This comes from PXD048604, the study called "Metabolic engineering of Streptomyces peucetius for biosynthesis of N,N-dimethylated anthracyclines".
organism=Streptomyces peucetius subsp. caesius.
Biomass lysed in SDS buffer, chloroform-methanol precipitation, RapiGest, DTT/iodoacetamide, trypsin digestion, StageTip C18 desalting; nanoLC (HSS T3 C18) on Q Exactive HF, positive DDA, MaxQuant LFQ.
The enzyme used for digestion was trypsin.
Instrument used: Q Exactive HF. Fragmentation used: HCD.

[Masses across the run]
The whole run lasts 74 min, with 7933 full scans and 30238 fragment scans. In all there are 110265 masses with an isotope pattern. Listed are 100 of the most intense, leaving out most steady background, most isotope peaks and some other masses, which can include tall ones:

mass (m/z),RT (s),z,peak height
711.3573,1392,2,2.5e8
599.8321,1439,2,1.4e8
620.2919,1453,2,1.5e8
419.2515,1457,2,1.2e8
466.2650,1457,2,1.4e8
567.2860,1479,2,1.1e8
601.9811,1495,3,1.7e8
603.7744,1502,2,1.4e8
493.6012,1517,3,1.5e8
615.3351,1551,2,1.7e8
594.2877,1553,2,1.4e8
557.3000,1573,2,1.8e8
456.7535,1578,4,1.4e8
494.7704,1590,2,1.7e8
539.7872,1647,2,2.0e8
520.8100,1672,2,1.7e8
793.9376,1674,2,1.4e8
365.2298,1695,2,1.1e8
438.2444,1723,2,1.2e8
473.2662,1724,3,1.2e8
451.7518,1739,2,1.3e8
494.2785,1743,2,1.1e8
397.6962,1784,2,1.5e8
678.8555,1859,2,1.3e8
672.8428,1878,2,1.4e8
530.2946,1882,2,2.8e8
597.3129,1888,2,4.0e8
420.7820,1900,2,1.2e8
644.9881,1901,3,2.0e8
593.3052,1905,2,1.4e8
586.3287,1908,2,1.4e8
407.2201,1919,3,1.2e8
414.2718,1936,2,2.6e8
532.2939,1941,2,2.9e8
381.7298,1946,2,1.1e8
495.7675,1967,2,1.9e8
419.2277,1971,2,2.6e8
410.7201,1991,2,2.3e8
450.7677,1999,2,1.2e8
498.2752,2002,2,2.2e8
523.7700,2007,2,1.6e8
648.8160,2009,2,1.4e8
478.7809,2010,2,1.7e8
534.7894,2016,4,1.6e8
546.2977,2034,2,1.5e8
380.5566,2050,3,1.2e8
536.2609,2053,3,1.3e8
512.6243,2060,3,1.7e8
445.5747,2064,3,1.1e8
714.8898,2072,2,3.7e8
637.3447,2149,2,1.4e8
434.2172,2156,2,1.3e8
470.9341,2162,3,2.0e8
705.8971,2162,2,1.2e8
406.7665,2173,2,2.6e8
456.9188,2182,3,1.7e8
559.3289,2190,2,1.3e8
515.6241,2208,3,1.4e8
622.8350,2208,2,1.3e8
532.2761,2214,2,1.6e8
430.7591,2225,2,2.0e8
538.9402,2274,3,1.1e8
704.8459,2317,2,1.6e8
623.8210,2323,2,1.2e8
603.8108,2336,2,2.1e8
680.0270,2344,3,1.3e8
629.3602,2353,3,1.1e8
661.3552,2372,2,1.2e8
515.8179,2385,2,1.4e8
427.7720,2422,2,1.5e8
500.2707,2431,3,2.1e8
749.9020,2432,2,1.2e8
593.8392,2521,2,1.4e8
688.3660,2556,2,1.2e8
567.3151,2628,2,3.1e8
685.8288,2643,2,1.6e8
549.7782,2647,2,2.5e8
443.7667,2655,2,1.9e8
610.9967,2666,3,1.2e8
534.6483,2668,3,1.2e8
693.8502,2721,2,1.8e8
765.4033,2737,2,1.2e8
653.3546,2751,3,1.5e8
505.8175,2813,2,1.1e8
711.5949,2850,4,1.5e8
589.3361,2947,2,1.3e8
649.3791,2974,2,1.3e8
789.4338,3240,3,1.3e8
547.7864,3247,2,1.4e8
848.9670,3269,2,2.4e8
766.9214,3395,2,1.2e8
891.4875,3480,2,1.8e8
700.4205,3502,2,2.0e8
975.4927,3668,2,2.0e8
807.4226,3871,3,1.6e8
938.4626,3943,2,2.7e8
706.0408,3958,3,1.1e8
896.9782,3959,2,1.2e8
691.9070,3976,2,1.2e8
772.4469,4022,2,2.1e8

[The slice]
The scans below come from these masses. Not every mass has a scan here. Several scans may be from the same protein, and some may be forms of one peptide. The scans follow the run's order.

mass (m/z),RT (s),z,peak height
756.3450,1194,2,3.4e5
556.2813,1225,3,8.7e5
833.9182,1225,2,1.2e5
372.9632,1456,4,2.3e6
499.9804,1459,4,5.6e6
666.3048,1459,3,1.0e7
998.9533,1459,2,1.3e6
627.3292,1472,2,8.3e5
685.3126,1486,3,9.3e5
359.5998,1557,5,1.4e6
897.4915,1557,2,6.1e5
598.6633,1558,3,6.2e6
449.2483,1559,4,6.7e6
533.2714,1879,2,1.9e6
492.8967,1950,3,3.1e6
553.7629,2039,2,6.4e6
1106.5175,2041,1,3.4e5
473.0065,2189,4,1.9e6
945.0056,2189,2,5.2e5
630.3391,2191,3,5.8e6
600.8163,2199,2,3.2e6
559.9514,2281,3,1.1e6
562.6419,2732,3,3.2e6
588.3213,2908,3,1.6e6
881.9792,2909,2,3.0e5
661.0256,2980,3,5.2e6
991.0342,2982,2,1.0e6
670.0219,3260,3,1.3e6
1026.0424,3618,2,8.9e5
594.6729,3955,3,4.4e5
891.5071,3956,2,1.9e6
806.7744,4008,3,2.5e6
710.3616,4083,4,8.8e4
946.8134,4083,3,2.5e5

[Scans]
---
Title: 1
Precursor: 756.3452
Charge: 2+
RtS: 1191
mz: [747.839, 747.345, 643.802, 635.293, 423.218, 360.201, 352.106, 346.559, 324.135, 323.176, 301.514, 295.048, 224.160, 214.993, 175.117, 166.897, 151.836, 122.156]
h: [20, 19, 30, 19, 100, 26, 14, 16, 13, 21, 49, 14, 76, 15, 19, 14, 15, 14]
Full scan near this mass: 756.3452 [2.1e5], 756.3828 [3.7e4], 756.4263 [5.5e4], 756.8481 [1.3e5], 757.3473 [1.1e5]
Annotation: none made
ID: unidentified

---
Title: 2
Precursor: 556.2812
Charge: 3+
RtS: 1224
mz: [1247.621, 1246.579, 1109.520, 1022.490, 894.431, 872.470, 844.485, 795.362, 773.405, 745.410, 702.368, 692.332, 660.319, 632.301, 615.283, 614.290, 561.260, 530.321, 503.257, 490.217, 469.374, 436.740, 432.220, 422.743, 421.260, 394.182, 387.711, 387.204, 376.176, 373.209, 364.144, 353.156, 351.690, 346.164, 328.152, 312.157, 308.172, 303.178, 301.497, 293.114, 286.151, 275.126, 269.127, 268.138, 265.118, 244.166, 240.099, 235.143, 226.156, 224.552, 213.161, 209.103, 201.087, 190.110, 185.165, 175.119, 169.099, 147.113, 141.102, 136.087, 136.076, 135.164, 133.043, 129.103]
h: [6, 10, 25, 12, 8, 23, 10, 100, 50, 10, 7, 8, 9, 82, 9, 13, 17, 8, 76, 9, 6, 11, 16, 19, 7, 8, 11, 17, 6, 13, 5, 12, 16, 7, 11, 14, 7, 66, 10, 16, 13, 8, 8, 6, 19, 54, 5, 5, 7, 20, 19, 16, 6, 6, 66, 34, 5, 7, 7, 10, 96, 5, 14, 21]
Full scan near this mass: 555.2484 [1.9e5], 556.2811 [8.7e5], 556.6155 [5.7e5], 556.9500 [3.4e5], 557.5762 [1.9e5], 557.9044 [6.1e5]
Annotation:
m/z 136.076: imm Y
m/z 175.119: y1
m/z 185.165: a2
m/z 201.087: EA internal
m/z 209.103: AH internal
m/z 213.161: b2
m/z 265.118: YE-CO internal
m/z 275.126: HH internal
m/z 286.151: y2-NH3
m/z 293.114: YE internal
m/z 303.178: y2
m/z 308.172: VAH internal
m/z 346.164: AHH internal
m/z 351.690: b7(2+)
m/z 353.156: HSGA internal
m/z 387.204: b8(2+)
m/z 421.260: b4
m/z 432.220: y3
m/z 436.740: b9(2+)
m/z 503.257: y4
m/z 614.290: y5-H2O
m/z 632.301: y5
m/z 702.368: b7
m/z 745.410: a8
m/z 773.405: b8
m/z 795.362: y6
m/z 872.470: b9
m/z 894.431: y7
m/z 1022.490: y9
m/z 1109.520: y10
m/z 1246.579: y11
ID: LVAHHSGAVYEAEQR
Probability correct: 0.99

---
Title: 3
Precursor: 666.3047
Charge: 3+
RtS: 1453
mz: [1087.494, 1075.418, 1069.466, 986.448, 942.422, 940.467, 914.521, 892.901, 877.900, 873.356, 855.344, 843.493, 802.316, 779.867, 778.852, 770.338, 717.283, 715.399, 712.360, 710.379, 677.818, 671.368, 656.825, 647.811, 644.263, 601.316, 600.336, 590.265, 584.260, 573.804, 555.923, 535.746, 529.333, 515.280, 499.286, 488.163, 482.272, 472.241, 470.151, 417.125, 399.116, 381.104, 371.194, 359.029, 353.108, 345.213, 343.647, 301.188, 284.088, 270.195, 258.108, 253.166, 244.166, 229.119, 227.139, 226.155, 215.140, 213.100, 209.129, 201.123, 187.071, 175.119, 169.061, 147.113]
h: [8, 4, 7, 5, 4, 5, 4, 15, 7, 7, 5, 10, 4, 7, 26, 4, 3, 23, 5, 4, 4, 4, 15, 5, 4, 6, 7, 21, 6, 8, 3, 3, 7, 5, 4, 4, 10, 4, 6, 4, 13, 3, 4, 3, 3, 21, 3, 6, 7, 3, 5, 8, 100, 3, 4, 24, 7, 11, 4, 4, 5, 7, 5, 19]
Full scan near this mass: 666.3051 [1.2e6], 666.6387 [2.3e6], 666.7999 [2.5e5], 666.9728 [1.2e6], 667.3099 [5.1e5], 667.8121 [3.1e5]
Annotation:
m/z 201.123: a2
m/z 213.100: y2
m/z 229.119: b2
m/z 343.647: y6(2+)
m/z 590.265: y16(3+)
m/z 644.263: y12(2+)
m/z 647.811: b12-NH3(2+)
m/z 710.379: b6
m/z 892.901: b16(2+)
m/z 940.467: b8
m/z 942.422: y17(2+)
ID: IDIRPDTEQGADRDSDHG
Probability correct: 0.90

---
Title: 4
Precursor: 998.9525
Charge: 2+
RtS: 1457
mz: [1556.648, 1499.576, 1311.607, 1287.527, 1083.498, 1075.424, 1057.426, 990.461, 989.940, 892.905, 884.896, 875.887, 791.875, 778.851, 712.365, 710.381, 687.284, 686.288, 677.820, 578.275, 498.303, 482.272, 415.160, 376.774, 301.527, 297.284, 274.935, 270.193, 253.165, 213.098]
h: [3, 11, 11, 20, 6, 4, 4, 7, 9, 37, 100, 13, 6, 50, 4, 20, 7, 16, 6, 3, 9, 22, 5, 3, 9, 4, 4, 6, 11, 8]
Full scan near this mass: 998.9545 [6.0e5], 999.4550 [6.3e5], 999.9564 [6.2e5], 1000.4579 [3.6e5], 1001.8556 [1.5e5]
The same neutral mass as scan 3, at another charge and at about the same time. Recurring here: that scan's b6, b16(2+) and y2.
Annotation:
m/z 213.098: y2
m/z 270.193: IR internal
m/z 415.160: y4
m/z 482.272: DIRP internal
m/z 498.303: b4
m/z 686.288: y6
m/z 710.381: b6
m/z 791.875: b14(2+)
m/z 875.887: y16-H2O(2+)
m/z 884.896: y16(2+)
m/z 892.905: b16(2+)
m/z 989.940: precursor-H2O(2+)
m/z 1057.426: y10
m/z 1287.527: y12
m/z 1311.607: b12
ID: IDIRPDTEQGADRDSDHG
Probability correct: 0.90

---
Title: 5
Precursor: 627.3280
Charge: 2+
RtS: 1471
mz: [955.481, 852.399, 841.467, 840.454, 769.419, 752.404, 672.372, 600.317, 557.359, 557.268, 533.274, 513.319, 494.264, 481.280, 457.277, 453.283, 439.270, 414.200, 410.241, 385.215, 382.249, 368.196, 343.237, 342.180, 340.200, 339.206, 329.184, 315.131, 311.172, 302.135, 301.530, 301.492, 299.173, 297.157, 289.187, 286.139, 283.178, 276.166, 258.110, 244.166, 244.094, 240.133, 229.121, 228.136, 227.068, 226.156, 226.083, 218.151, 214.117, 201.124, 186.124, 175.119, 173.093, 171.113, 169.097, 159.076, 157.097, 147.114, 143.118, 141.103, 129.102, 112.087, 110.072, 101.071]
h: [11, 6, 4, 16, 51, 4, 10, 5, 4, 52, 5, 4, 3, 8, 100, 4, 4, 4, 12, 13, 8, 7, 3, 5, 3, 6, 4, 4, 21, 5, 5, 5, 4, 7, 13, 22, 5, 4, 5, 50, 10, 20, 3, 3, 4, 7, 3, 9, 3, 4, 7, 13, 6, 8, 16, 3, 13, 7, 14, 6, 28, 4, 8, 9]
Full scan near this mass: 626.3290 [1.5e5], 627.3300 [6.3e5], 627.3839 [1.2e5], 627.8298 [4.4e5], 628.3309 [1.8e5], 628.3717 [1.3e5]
Annotation:
m/z 101.071: imm Q
m/z 112.087: imm R-NH3
m/z 143.118: a2
m/z 171.113: b2
m/z 175.119: y1
m/z 276.166: y2
m/z 299.173: b3
m/z 315.131: QDA internal
m/z 385.215: y7(2+)
m/z 414.200: b4
m/z 494.264: PPAEV internal
m/z 533.274: y10-H2O(2+)
m/z 672.372: y6
m/z 752.404: y7-NH3
m/z 769.419: y7
m/z 840.454: y8
m/z 955.481: y9
ID: AVQDAPPAEVTR
Probability correct: 0.99

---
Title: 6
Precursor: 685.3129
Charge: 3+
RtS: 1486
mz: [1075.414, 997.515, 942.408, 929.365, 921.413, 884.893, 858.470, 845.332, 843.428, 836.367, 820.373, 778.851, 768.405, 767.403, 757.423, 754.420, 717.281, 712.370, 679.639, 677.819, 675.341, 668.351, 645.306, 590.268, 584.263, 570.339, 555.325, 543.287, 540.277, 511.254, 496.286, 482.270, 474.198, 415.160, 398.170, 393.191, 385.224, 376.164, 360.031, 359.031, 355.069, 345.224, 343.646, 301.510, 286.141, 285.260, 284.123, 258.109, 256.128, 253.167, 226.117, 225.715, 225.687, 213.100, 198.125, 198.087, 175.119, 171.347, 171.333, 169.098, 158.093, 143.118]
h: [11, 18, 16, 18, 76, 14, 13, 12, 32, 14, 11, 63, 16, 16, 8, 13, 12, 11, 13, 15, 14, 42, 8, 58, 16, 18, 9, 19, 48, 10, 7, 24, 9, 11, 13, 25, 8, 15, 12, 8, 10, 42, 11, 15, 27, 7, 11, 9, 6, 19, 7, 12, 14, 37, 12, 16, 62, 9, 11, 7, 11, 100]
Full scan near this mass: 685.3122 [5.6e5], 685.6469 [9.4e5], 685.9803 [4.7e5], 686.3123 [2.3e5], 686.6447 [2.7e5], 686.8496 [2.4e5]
Compared with scan 3, the neutral mass is about 57.02 Da heavier. Shared peaks include that scan's y2, y6(2+), y16(3+) and y17(2+). Moved by the same mass, divided by the ion's charge: that scan's b2 to 286.141, b6 to 767.403, b16(2+) to 921.413.
Annotation:
m/z 143.118: a1
m/z 213.100: y2
m/z 286.141: b2
m/z 343.646: y6(2+)
m/z 415.160: y4
m/z 474.198: DRDS internal
m/z 482.270: DIRP internal
m/z 555.325: b4
m/z 590.268: y16(3+)
m/z 679.639: precursor-NH3(3+)
m/z 767.403: b6
m/z 820.373: b14(2+)
m/z 884.893: y16(2+)
m/z 921.413: b16(2+)
m/z 929.365: y9
m/z 942.408: y17(2+)
m/z 997.515: b8
ID: [Carbamidomethyl]-IDIRPDTEQGADRDSDHG
Probability correct: 0.85
Competing matches: something else (prob. 0.15)

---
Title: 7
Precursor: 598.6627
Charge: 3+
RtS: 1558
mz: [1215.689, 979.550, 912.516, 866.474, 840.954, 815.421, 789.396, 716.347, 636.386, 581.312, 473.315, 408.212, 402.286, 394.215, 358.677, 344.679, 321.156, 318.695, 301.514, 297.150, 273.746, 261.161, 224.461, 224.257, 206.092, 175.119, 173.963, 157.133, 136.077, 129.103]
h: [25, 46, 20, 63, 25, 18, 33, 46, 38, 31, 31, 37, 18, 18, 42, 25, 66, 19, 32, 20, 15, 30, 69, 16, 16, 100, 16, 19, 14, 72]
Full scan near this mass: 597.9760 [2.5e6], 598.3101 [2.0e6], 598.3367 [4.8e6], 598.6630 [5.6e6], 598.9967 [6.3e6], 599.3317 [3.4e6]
Annotation:
m/z 136.077: imm Y
m/z 157.133: a2
m/z 175.119: y1
m/z 318.695: y5(2+)
m/z 358.677: b6(2+)
m/z 402.286: y3
m/z 408.212: b7(2+)
m/z 473.315: y4
m/z 636.386: y5
m/z 716.347: b6
m/z 815.421: b7
m/z 840.954: y14(2+)
m/z 866.474: y7
m/z 979.550: y8
m/z 1215.689: y10
ID: IAQHEHVLTEYAVKR
Probability correct: 0.99

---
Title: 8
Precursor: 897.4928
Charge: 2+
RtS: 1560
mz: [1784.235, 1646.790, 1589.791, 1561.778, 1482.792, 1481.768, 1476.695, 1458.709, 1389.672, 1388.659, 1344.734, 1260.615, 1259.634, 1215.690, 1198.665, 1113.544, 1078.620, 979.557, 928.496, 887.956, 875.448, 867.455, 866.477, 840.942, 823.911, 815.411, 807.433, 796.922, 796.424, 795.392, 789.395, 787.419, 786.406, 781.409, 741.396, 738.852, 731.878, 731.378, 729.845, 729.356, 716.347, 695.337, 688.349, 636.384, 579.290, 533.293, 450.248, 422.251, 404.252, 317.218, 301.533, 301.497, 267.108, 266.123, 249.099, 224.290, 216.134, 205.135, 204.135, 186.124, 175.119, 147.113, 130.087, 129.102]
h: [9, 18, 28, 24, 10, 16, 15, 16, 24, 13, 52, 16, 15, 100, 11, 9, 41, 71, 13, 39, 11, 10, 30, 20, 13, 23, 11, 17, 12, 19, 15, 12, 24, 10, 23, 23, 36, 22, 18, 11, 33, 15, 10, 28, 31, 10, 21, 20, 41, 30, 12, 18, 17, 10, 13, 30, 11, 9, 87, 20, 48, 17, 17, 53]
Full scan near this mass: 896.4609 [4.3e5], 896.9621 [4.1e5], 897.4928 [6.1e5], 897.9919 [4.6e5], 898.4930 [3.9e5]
Same neutral mass as scan 7, at another charge and at about the same time. Shared peaks include scan 7's b6, b7, y1, y5, y7, y8, y10 and y14(2+).
Annotation:
m/z 175.119: y1
m/z 422.251: a4
m/z 450.248: b4
m/z 579.290: b5
m/z 636.384: y5
m/z 688.349: b12-NH3(2+)
m/z 716.347: b6
m/z 741.396: y12(2+)
m/z 787.419: a7
m/z 796.424: y13-H2O(2+)
m/z 796.922: y13-NH3(2+)
m/z 815.411: b7
m/z 840.942: y14(2+)
m/z 866.477: y7
m/z 928.496: b8
m/z 979.557: y8
m/z 1078.620: y9
m/z 1198.665: y10-NH3
m/z 1215.690: y10
m/z 1344.734: y11
m/z 1481.768: y12
ID: IAQHEHVLTEYAVKR
Probability correct: 0.99

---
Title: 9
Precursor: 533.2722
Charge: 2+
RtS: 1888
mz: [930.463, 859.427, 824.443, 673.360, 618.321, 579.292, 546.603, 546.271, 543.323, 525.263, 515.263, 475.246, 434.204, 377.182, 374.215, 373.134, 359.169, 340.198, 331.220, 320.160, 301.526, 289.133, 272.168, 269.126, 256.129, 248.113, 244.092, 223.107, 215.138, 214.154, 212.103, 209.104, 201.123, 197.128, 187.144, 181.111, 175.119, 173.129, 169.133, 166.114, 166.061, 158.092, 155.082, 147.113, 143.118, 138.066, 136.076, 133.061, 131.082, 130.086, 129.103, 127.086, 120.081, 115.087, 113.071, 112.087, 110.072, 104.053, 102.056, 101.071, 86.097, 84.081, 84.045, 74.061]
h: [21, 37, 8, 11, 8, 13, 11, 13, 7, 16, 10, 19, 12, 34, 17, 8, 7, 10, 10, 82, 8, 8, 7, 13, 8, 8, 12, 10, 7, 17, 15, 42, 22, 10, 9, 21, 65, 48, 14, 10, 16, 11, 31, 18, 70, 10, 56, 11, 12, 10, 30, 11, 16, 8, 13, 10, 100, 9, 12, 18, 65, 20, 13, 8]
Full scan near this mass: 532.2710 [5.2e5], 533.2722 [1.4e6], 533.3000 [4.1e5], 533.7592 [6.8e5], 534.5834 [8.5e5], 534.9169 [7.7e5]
Annotation: none made
ID: no peptide assigned

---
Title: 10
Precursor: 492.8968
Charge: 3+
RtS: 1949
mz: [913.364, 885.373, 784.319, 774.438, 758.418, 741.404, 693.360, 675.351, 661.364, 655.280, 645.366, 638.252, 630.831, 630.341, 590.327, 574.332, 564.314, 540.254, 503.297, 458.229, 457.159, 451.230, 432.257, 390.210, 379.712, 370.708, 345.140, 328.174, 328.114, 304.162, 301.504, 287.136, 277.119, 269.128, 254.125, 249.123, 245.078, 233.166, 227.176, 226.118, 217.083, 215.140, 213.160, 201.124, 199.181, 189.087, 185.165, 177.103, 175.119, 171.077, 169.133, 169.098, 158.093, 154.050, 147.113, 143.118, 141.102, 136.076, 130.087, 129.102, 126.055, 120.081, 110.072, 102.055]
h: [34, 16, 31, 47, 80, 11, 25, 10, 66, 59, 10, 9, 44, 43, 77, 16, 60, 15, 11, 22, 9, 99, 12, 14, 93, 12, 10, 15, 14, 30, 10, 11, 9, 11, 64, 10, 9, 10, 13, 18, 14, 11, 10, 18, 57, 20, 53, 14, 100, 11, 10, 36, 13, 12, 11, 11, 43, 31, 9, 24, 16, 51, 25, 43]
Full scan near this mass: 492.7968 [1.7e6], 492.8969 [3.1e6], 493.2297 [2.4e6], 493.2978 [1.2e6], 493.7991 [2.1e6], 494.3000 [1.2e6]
Annotation:
m/z 102.055: imm E
m/z 120.081: imm F
m/z 158.093: y1-NH3
m/z 175.119: y1
m/z 226.118: y3(2+)
m/z 287.136: y2-NH3
m/z 304.162: y2
m/z 328.114: PDD internal
m/z 328.174: b2
m/z 451.230: y3
m/z 457.159: PDDE internal
m/z 540.254: b4
m/z 564.314: y4
m/z 638.252: b5-NH3
m/z 655.280: b5
m/z 675.351: y5-H2O
m/z 693.360: y5
m/z 784.319: b6
m/z 885.373: a7
m/z 913.364: b7
ID: [Carbamidomethyl]-NRPDDEELFER
Probability correct: 0.60
Competing matches: NRPD[Carbamidomethyl]DEELFER (prob. 0.05); something else (prob. 0.35)

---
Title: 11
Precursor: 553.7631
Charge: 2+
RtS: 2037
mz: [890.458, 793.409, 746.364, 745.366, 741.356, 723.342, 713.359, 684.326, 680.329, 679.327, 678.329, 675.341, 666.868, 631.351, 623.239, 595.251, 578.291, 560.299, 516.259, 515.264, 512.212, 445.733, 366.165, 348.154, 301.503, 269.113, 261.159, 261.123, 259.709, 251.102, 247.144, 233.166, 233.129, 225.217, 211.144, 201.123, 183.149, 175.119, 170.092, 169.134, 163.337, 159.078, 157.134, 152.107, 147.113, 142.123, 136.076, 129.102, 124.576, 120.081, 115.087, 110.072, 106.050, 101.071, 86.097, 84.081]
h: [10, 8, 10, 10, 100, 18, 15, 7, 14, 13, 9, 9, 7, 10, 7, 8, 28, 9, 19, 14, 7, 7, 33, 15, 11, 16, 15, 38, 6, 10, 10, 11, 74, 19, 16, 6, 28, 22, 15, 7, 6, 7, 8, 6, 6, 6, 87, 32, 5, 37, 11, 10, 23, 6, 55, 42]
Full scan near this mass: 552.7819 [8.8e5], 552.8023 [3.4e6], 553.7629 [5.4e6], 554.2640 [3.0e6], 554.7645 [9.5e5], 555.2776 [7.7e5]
Annotation:
m/z 84.081: imm K-NH3
m/z 106.050: y1
m/z 120.081: imm F
m/z 136.076: imm Y
m/z 251.102: y2-H2O
m/z 269.113: y2
m/z 348.154: y3-H2O
m/z 366.165: y3
m/z 578.291: b6
m/z 713.359: a7
m/z 723.342: b7-H2O
m/z 741.356: b7
ID: KTGSGFYPYS
Probability correct: 0.90

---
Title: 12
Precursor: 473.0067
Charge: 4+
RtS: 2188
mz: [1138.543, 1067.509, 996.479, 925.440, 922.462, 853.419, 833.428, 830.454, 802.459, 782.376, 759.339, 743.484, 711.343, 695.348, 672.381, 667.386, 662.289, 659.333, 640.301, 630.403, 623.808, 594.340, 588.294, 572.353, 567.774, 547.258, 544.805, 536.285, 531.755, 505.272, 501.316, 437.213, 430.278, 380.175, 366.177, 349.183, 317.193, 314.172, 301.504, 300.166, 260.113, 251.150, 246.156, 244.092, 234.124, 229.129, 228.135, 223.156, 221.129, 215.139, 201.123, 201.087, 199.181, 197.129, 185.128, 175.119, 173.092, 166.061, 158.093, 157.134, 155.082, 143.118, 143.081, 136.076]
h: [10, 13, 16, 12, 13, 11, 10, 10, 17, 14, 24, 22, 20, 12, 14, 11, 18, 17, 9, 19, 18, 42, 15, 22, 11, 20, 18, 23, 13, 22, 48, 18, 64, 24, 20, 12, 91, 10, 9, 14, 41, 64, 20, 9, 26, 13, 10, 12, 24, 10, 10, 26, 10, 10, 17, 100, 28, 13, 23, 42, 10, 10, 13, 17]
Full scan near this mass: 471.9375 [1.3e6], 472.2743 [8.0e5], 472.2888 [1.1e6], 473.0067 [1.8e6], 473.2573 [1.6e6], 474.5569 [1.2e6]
Annotation:
m/z 143.081: AA internal
m/z 155.082: PG internal
m/z 157.134: AI-CO internal
m/z 158.093: y1-NH3
m/z 173.092: AE-CO internal
m/z 175.119: y1
m/z 185.128: AI internal
m/z 197.129: VP internal
m/z 201.087: AE internal
m/z 223.156: a2
m/z 229.129: y2-NH3
m/z 246.156: y2
m/z 251.150: b2
m/z 300.166: y3-NH3
m/z 317.193: y3
m/z 366.177: b3
m/z 430.278: y4
m/z 437.213: b4
m/z 501.316: y5
m/z 536.285: b5
m/z 572.353: y6
m/z 588.294: b11(2+)
m/z 623.808: b12(2+)
m/z 640.301: PGRAEE internal
m/z 659.333: b13(2+)
ID: LHDAVPGRAEEAAAAIAAR
Probability correct: 0.99

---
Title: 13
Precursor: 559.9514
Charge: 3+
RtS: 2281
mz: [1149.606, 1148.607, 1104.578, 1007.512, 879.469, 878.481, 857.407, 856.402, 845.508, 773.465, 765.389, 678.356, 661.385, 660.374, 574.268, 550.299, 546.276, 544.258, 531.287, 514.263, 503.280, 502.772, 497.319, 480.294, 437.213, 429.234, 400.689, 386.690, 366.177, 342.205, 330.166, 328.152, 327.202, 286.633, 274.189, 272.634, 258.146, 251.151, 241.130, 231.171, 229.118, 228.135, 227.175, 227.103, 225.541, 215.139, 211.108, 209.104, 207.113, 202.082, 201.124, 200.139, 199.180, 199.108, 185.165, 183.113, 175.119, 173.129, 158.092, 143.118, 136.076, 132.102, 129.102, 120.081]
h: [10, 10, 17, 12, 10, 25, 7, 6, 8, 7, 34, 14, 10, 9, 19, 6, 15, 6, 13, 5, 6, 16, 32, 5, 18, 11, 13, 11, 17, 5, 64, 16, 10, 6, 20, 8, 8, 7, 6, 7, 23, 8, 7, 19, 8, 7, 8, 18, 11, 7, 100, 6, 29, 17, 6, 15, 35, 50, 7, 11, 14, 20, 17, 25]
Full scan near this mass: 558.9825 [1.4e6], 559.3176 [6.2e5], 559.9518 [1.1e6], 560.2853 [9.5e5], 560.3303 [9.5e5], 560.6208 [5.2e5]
Annotation:
m/z 120.081: imm F
m/z 158.092: y1-NH3
m/z 175.119: y1
m/z 199.108: PE-CO internal
m/z 201.124: a2
m/z 209.104: HA internal
m/z 211.108: b2-H2O
m/z 227.103: PE internal
m/z 229.118: b2
m/z 251.151: LH internal
m/z 274.189: y2
m/z 330.166: ELS internal
m/z 366.177: b3
m/z 400.689: b7(2+)
m/z 437.213: b4
m/z 514.263: y4-NH3
m/z 531.287: y4
m/z 546.276: a5
m/z 574.268: b5
m/z 678.356: y5
m/z 765.389: y6
m/z 878.481: y7
m/z 1007.512: y8
m/z 1104.578: y9
ID: DLHAHPELSFQEVR
Probability correct: 0.99

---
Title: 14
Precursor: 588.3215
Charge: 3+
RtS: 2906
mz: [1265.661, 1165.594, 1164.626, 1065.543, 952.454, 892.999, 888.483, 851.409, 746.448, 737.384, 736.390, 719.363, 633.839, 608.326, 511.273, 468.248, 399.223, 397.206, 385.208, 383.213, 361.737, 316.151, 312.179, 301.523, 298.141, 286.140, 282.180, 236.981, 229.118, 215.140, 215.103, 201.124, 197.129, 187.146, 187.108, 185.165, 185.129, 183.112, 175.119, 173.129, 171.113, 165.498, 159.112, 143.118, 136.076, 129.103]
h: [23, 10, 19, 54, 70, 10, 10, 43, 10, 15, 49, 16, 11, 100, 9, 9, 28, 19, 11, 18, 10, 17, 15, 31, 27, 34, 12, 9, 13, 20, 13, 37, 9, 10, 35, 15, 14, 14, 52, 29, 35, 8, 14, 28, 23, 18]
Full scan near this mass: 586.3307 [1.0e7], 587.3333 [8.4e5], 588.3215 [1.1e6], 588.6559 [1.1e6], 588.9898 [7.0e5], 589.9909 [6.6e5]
Annotation:
m/z 143.118: a2
m/z 171.113: b2
m/z 173.129: VT-CO internal
m/z 175.119: y1
m/z 183.112: VT-H2O internal
m/z 187.108: DV-CO internal
m/z 187.146: LT-CO internal
m/z 197.129: LT-H2O internal
m/z 201.124: VT internal
m/z 215.103: DV internal
m/z 215.140: LT internal
m/z 229.118: LD internal
m/z 286.140: GLD internal
m/z 298.141: DVT-H2O internal
m/z 312.179: y2
m/z 316.151: DVT internal
m/z 383.213: y3
m/z 385.208: GLDV internal
m/z 399.223: b4
m/z 511.273: y4
m/z 608.326: y5
m/z 719.363: y6-NH3
m/z 736.390: y6
m/z 851.409: y7
m/z 952.454: y8
m/z 1065.543: y9
m/z 1164.626: y10
m/z 1265.661: y11
ID: LGLDVTVLTDQPQAHR
Probability correct: 0.99

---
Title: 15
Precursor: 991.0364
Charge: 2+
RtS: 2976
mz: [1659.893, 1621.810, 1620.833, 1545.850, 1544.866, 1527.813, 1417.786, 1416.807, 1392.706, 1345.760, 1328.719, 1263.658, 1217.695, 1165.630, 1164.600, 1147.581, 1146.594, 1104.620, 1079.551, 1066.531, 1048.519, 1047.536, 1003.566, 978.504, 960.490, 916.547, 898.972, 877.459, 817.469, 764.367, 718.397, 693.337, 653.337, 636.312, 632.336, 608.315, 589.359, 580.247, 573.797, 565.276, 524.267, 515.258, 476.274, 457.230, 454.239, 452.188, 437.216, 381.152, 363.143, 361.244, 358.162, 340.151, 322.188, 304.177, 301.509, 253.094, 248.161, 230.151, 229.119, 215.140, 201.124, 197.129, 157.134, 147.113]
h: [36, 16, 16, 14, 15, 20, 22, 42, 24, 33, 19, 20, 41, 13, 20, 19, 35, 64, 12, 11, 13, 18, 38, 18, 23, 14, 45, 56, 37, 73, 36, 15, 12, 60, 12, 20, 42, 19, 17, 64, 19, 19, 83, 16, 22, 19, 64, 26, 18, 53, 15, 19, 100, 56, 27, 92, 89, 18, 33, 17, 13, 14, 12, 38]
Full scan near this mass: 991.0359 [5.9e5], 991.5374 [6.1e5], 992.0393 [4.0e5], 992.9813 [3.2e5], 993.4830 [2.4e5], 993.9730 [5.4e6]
Annotation:
m/z 147.113: y1
m/z 157.134: a2
m/z 197.129: LT-H2O internal
m/z 201.124: VE-CO internal
m/z 215.140: LT internal
m/z 229.119: VE internal
m/z 230.151: y2-H2O
m/z 248.161: y2
m/z 253.094: HD internal
m/z 304.177: b3-H2O
m/z 322.188: b3
m/z 340.151: EID-H2O internal
m/z 358.162: EID internal
m/z 361.244: y3
m/z 381.152: HDQ internal
m/z 437.216: b4
m/z 452.188: HDQA internal
m/z 457.230: VEID internal
m/z 476.274: y4
m/z 524.267: b10-H2O(2+)
m/z 565.276: b5
m/z 573.797: b11-H2O(2+)
m/z 589.359: y5
m/z 608.315: a6
m/z 632.336: b12(2+)
m/z 636.312: b6
m/z 718.397: y6
m/z 764.367: b7
m/z 817.469: y7
m/z 877.459: b8
m/z 898.972: y16(2+)
m/z 916.547: y8
m/z 960.490: b9-H2O
m/z 978.504: b9
m/z 1003.566: y9
m/z 1047.536: b10-H2O
m/z 1048.519: b10-NH3
m/z 1104.620: y10
m/z 1146.594: b11-H2O
m/z 1147.581: b11-NH3
m/z 1164.600: b11
m/z 1217.695: y11
m/z 1263.658: b12
m/z 1328.719: y12-NH3
m/z 1345.760: y12
m/z 1392.706: b13
m/z 1416.807: y13
m/z 1527.813: y14-NH3
m/z 1544.866: y14
m/z 1620.833: b15
m/z 1659.893: y15
ID: ALHDQAQLTSVVEIDITK
Probability correct: 0.99

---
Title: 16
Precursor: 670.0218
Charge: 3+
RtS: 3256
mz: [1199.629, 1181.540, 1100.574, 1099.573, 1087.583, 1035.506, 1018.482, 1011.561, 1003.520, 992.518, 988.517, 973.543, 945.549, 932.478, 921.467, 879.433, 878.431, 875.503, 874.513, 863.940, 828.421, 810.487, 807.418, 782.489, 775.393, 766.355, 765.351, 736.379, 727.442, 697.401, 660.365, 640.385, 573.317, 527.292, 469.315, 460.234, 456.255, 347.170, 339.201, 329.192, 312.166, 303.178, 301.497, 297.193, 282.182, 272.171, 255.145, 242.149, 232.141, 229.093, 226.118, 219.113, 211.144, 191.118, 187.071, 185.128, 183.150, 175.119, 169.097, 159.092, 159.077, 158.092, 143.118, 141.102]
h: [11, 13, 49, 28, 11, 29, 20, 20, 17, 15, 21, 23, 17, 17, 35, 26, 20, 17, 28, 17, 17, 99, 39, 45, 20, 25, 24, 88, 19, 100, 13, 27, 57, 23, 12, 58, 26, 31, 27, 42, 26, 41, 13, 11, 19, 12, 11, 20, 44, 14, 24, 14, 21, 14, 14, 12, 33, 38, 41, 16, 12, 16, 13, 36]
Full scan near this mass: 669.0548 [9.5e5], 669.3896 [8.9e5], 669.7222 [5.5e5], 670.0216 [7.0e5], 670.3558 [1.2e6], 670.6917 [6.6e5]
Annotation:
m/z 158.092: y1-NH3
m/z 159.077: DA-CO internal
m/z 175.119: y1
m/z 185.128: AL internal
m/z 187.071: DA internal
m/z 229.093: NN internal
m/z 242.149: ALG internal
m/z 255.145: y2-NH3
m/z 272.171: y2
m/z 312.166: y3-NH3
m/z 329.192: y3
m/z 456.255: b4
m/z 460.234: y4
m/z 527.292: b5
m/z 573.317: y5
m/z 640.385: b6
m/z 697.401: b7
m/z 736.379: y6
m/z 782.489: a8
m/z 807.418: y7
m/z 810.487: b8
m/z 921.467: y8
m/z 945.549: a9
m/z 973.543: b9
m/z 1018.482: y9-NH3
m/z 1035.506: y9
m/z 1087.583: b10
m/z 1181.540: y10-NH3
ID: ARIDALGLYNNAYLMGPR
Probability correct: 0.99

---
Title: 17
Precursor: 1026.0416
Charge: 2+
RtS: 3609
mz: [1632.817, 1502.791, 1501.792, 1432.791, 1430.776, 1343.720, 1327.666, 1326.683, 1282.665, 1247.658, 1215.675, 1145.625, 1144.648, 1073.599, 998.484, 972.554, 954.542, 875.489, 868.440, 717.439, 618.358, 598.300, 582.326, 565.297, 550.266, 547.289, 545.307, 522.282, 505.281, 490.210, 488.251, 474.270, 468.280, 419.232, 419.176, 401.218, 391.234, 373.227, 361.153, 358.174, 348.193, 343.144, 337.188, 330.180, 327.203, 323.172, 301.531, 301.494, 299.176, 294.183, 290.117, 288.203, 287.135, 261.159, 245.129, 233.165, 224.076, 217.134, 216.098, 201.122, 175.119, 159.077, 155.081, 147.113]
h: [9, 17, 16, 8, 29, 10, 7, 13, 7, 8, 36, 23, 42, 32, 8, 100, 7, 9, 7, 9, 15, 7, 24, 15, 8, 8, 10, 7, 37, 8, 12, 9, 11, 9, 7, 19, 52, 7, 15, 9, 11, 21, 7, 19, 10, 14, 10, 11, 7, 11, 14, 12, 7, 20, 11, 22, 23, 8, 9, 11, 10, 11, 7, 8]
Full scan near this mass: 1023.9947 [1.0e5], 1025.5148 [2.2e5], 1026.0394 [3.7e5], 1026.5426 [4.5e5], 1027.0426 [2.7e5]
Annotation:
m/z 147.113: y1
m/z 155.081: PG internal
m/z 159.077: SA internal
m/z 201.122: LS internal
m/z 216.098: SQ internal
m/z 217.134: PF-CO internal
m/z 233.165: a2
m/z 245.129: PF internal
m/z 261.159: b2
m/z 287.135: ASQ internal
m/z 290.117: SAM internal
m/z 294.183: y2
m/z 327.203: VLN internal
m/z 330.180: b3-H2O
m/z 348.193: b3
m/z 358.174: ASQA internal
m/z 361.153: SAMA internal
m/z 373.227: y3-H2O
m/z 391.234: y3
m/z 401.218: b4-H2O
m/z 419.232: b4
m/z 468.280: PGTVL internal
m/z 488.251: y4-NH3
m/z 505.281: y4
m/z 550.266: b5
m/z 582.326: PGTVLN internal
m/z 618.358: y5
m/z 717.439: y6
m/z 875.489: y8
m/z 954.542: y9-H2O
m/z 972.554: y9
m/z 1073.599: y10
m/z 1144.648: y11
m/z 1215.675: y12
m/z 1326.683: y13-NH3
m/z 1343.720: y13
m/z 1430.776: y14
m/z 1501.792: y15
m/z 1502.791: y15 iso1
m/z 1632.817: y16
ID: FLSAMASQAATPGTVLNPFK
Probability correct: 0.99

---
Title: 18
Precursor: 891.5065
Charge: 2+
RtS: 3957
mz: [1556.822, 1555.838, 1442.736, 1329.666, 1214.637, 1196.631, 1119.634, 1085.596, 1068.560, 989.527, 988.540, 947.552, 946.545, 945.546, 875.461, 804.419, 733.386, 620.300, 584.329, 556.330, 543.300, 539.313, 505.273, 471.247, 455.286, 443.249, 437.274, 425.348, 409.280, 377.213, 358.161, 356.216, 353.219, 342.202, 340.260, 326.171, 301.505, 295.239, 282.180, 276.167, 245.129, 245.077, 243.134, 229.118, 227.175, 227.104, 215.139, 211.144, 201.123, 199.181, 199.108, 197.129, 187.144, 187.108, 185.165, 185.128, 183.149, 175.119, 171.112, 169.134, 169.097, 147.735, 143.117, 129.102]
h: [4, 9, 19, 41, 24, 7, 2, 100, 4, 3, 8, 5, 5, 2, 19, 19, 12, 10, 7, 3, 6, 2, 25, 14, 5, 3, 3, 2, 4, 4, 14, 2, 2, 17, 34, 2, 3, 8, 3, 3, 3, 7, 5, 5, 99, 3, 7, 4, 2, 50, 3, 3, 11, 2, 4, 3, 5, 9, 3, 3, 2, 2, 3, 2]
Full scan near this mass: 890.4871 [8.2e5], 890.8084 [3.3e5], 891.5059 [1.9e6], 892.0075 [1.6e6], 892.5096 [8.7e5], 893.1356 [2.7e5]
Annotation:
m/z 175.119: y1
m/z 183.149: PL-CO internal
m/z 185.128: LA internal
m/z 199.108: EP-CO internal
m/z 199.181: a2
m/z 201.123: LD-CO internal
m/z 211.144: PL internal
m/z 227.104: EP internal
m/z 227.175: b2
m/z 229.118: LD internal
m/z 245.077: DE internal
m/z 276.167: y2
m/z 282.180: PLA internal
m/z 340.260: b3
m/z 342.202: LLD internal
m/z 353.219: PLAA internal
m/z 358.161: LDE internal
m/z 377.213: y3
m/z 455.286: LLLD internal
m/z 471.247: LLDE internal
m/z 505.273: y4
m/z 543.300: y10(2+)
m/z 620.300: y5
m/z 733.386: y6
m/z 804.419: y7
m/z 875.461: y8
m/z 988.540: y9
m/z 1068.560: y10-NH3
m/z 1085.596: y10
m/z 1196.631: y11-H2O
m/z 1214.637: y11
m/z 1329.666: y12
m/z 1442.736: y13
m/z 1555.838: y14
ID: LLLLDEPLAALDQTTR
Probability correct: 0.99

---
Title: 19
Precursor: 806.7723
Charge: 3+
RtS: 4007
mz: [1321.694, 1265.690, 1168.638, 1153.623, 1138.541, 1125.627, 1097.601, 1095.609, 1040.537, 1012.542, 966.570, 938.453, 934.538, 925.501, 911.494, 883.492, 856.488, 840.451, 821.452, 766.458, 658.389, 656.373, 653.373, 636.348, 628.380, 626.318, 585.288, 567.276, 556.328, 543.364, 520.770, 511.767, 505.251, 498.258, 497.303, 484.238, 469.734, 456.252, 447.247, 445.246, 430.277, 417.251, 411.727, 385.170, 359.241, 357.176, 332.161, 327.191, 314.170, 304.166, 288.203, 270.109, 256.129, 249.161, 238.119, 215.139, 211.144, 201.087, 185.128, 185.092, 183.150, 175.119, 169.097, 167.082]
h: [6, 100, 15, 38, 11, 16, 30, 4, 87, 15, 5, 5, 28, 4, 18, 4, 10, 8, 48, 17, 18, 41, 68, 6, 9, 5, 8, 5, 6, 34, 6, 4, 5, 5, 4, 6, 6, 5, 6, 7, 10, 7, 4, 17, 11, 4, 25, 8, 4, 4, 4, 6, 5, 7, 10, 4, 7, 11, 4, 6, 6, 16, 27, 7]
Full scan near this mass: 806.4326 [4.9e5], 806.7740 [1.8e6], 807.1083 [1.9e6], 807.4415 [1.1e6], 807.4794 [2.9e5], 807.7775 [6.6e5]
Annotation:
m/z 167.082: b2-H2O
m/z 175.119: y1
m/z 185.092: b2
m/z 238.119: b3-H2O
m/z 256.129: b3
m/z 314.170: AEL internal
m/z 327.191: y6(2+)
m/z 484.238: b5
m/z 556.328: y5
m/z 567.276: b6-H2O
m/z 585.288: b6
m/z 636.348: y6-NH3
m/z 653.373: y6
m/z 766.458: y7
m/z 938.453: b10
m/z 966.570: y9
m/z 1095.609: y10
m/z 1138.541: b12
ID: PSALDTPQGAAELAESLLPPLGNR with an M+1 precursor
Probability correct: 0.90

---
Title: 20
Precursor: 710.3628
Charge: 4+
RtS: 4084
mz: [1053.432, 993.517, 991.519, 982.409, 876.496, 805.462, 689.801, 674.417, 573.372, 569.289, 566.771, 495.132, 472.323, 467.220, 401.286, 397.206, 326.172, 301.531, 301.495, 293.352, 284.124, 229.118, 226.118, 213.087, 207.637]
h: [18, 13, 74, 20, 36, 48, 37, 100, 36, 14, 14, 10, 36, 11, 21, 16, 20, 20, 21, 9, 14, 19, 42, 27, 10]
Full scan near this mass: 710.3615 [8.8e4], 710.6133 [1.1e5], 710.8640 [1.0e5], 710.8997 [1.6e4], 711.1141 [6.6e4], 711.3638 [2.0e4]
Annotation:
m/z 213.087: PD internal
m/z 226.118: b3-H2O
m/z 229.118: DL internal
m/z 284.124: APD internal
m/z 326.172: PDL internal
m/z 397.206: APDL internal
m/z 401.286: y3
m/z 472.323: y4
m/z 569.289: b6
m/z 573.372: y5
m/z 674.417: y6
m/z 805.462: y7
m/z 876.496: y8
m/z 991.519: y9
ID: ATAPDLAEAAGHAAQMDLLDAMTTALLR
Probability correct: 0.90

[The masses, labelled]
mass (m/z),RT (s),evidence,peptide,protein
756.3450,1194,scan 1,unlabelled,-
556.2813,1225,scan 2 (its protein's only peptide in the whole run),LVAHHSGAVYEAEQR,HDIG domain-containing protein (A0ABY6I4G6) (rests on one peptide)
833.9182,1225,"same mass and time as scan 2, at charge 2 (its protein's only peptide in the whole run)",LVAHHSGAVYEAEQR,HDIG domain-containing protein (A0ABY6I4G6) (rests on one peptide)
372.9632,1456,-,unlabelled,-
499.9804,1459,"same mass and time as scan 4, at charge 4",IDIRPDTEQGADRDSDHG,-
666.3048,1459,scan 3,IDIRPDTEQGADRDSDHG,-
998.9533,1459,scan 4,IDIRPDTEQGADRDSDHG,-
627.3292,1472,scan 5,AVQDAPPAEVTR,ABC transporter permease (A0ABY6IGG0)
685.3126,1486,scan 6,[Carbamidomethyl]-IDIRPDTEQGADRDSDHG,-
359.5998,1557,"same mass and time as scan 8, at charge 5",IAQHEHVLTEYAVKR,-
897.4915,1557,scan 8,IAQHEHVLTEYAVKR,-
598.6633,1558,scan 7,IAQHEHVLTEYAVKR,-
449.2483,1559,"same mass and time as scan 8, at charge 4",IAQHEHVLTEYAVKR,-
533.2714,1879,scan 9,unlabelled,-
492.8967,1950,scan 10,[Carbamidomethyl]-NRPDDEELFER (uncertain),-
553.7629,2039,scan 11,KTGSGFYPYS,-
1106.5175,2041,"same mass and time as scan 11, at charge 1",KTGSGFYPYS,-
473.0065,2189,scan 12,LHDAVPGRAEEAAAAIAAR,-
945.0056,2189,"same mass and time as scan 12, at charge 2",LHDAVPGRAEEAAAAIAAR,-
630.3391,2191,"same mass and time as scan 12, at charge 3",LHDAVPGRAEEAAAAIAAR,-
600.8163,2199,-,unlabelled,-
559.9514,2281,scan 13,DLHAHPELSFQEVR,-
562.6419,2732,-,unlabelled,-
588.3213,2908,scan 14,LGLDVTVLTDQPQAHR,-
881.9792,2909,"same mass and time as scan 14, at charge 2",LGLDVTVLTDQPQAHR,-
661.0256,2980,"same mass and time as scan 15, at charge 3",ALHDQAQLTSVVEIDITK,-
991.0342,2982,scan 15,ALHDQAQLTSVVEIDITK,-
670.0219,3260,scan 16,ARIDALGLYNNAYLMGPR,-
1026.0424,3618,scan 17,FLSAMASQAATPGTVLNPFK,-
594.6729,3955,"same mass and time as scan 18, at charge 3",LLLLDEPLAALDQTTR,ABC transporter permease (A0ABY6IGG0)
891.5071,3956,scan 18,LLLLDEPLAALDQTTR,ABC transporter permease (A0ABY6IGG0)
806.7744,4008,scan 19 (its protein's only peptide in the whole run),PSALDTPQGAAELAESLLPPLGNR with an M+1 precursor,HDIG domain-containing protein (A0ABY6I4G6) (rests on one peptide)
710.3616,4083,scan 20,ATAPDLAEAAGHAAQMDLLDAMTTALLR,-
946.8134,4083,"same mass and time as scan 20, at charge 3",ATAPDLAEAAGHAAQMDLLDAMTTALLR,-

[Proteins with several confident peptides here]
- Scans 2 and 19: 2 peptides of HDIG domain-containing protein (OGH68_10555, A0ABY6I4G6). These scans cover residues 2-25 and 92-106 of its 186 residues.
- Scans 5 and 18: 2 peptides of ABC transporter permease (OGH68_29910, A0ABY6IGG0). These scans cover residues 460-475 and 518-529 of its 658 residues.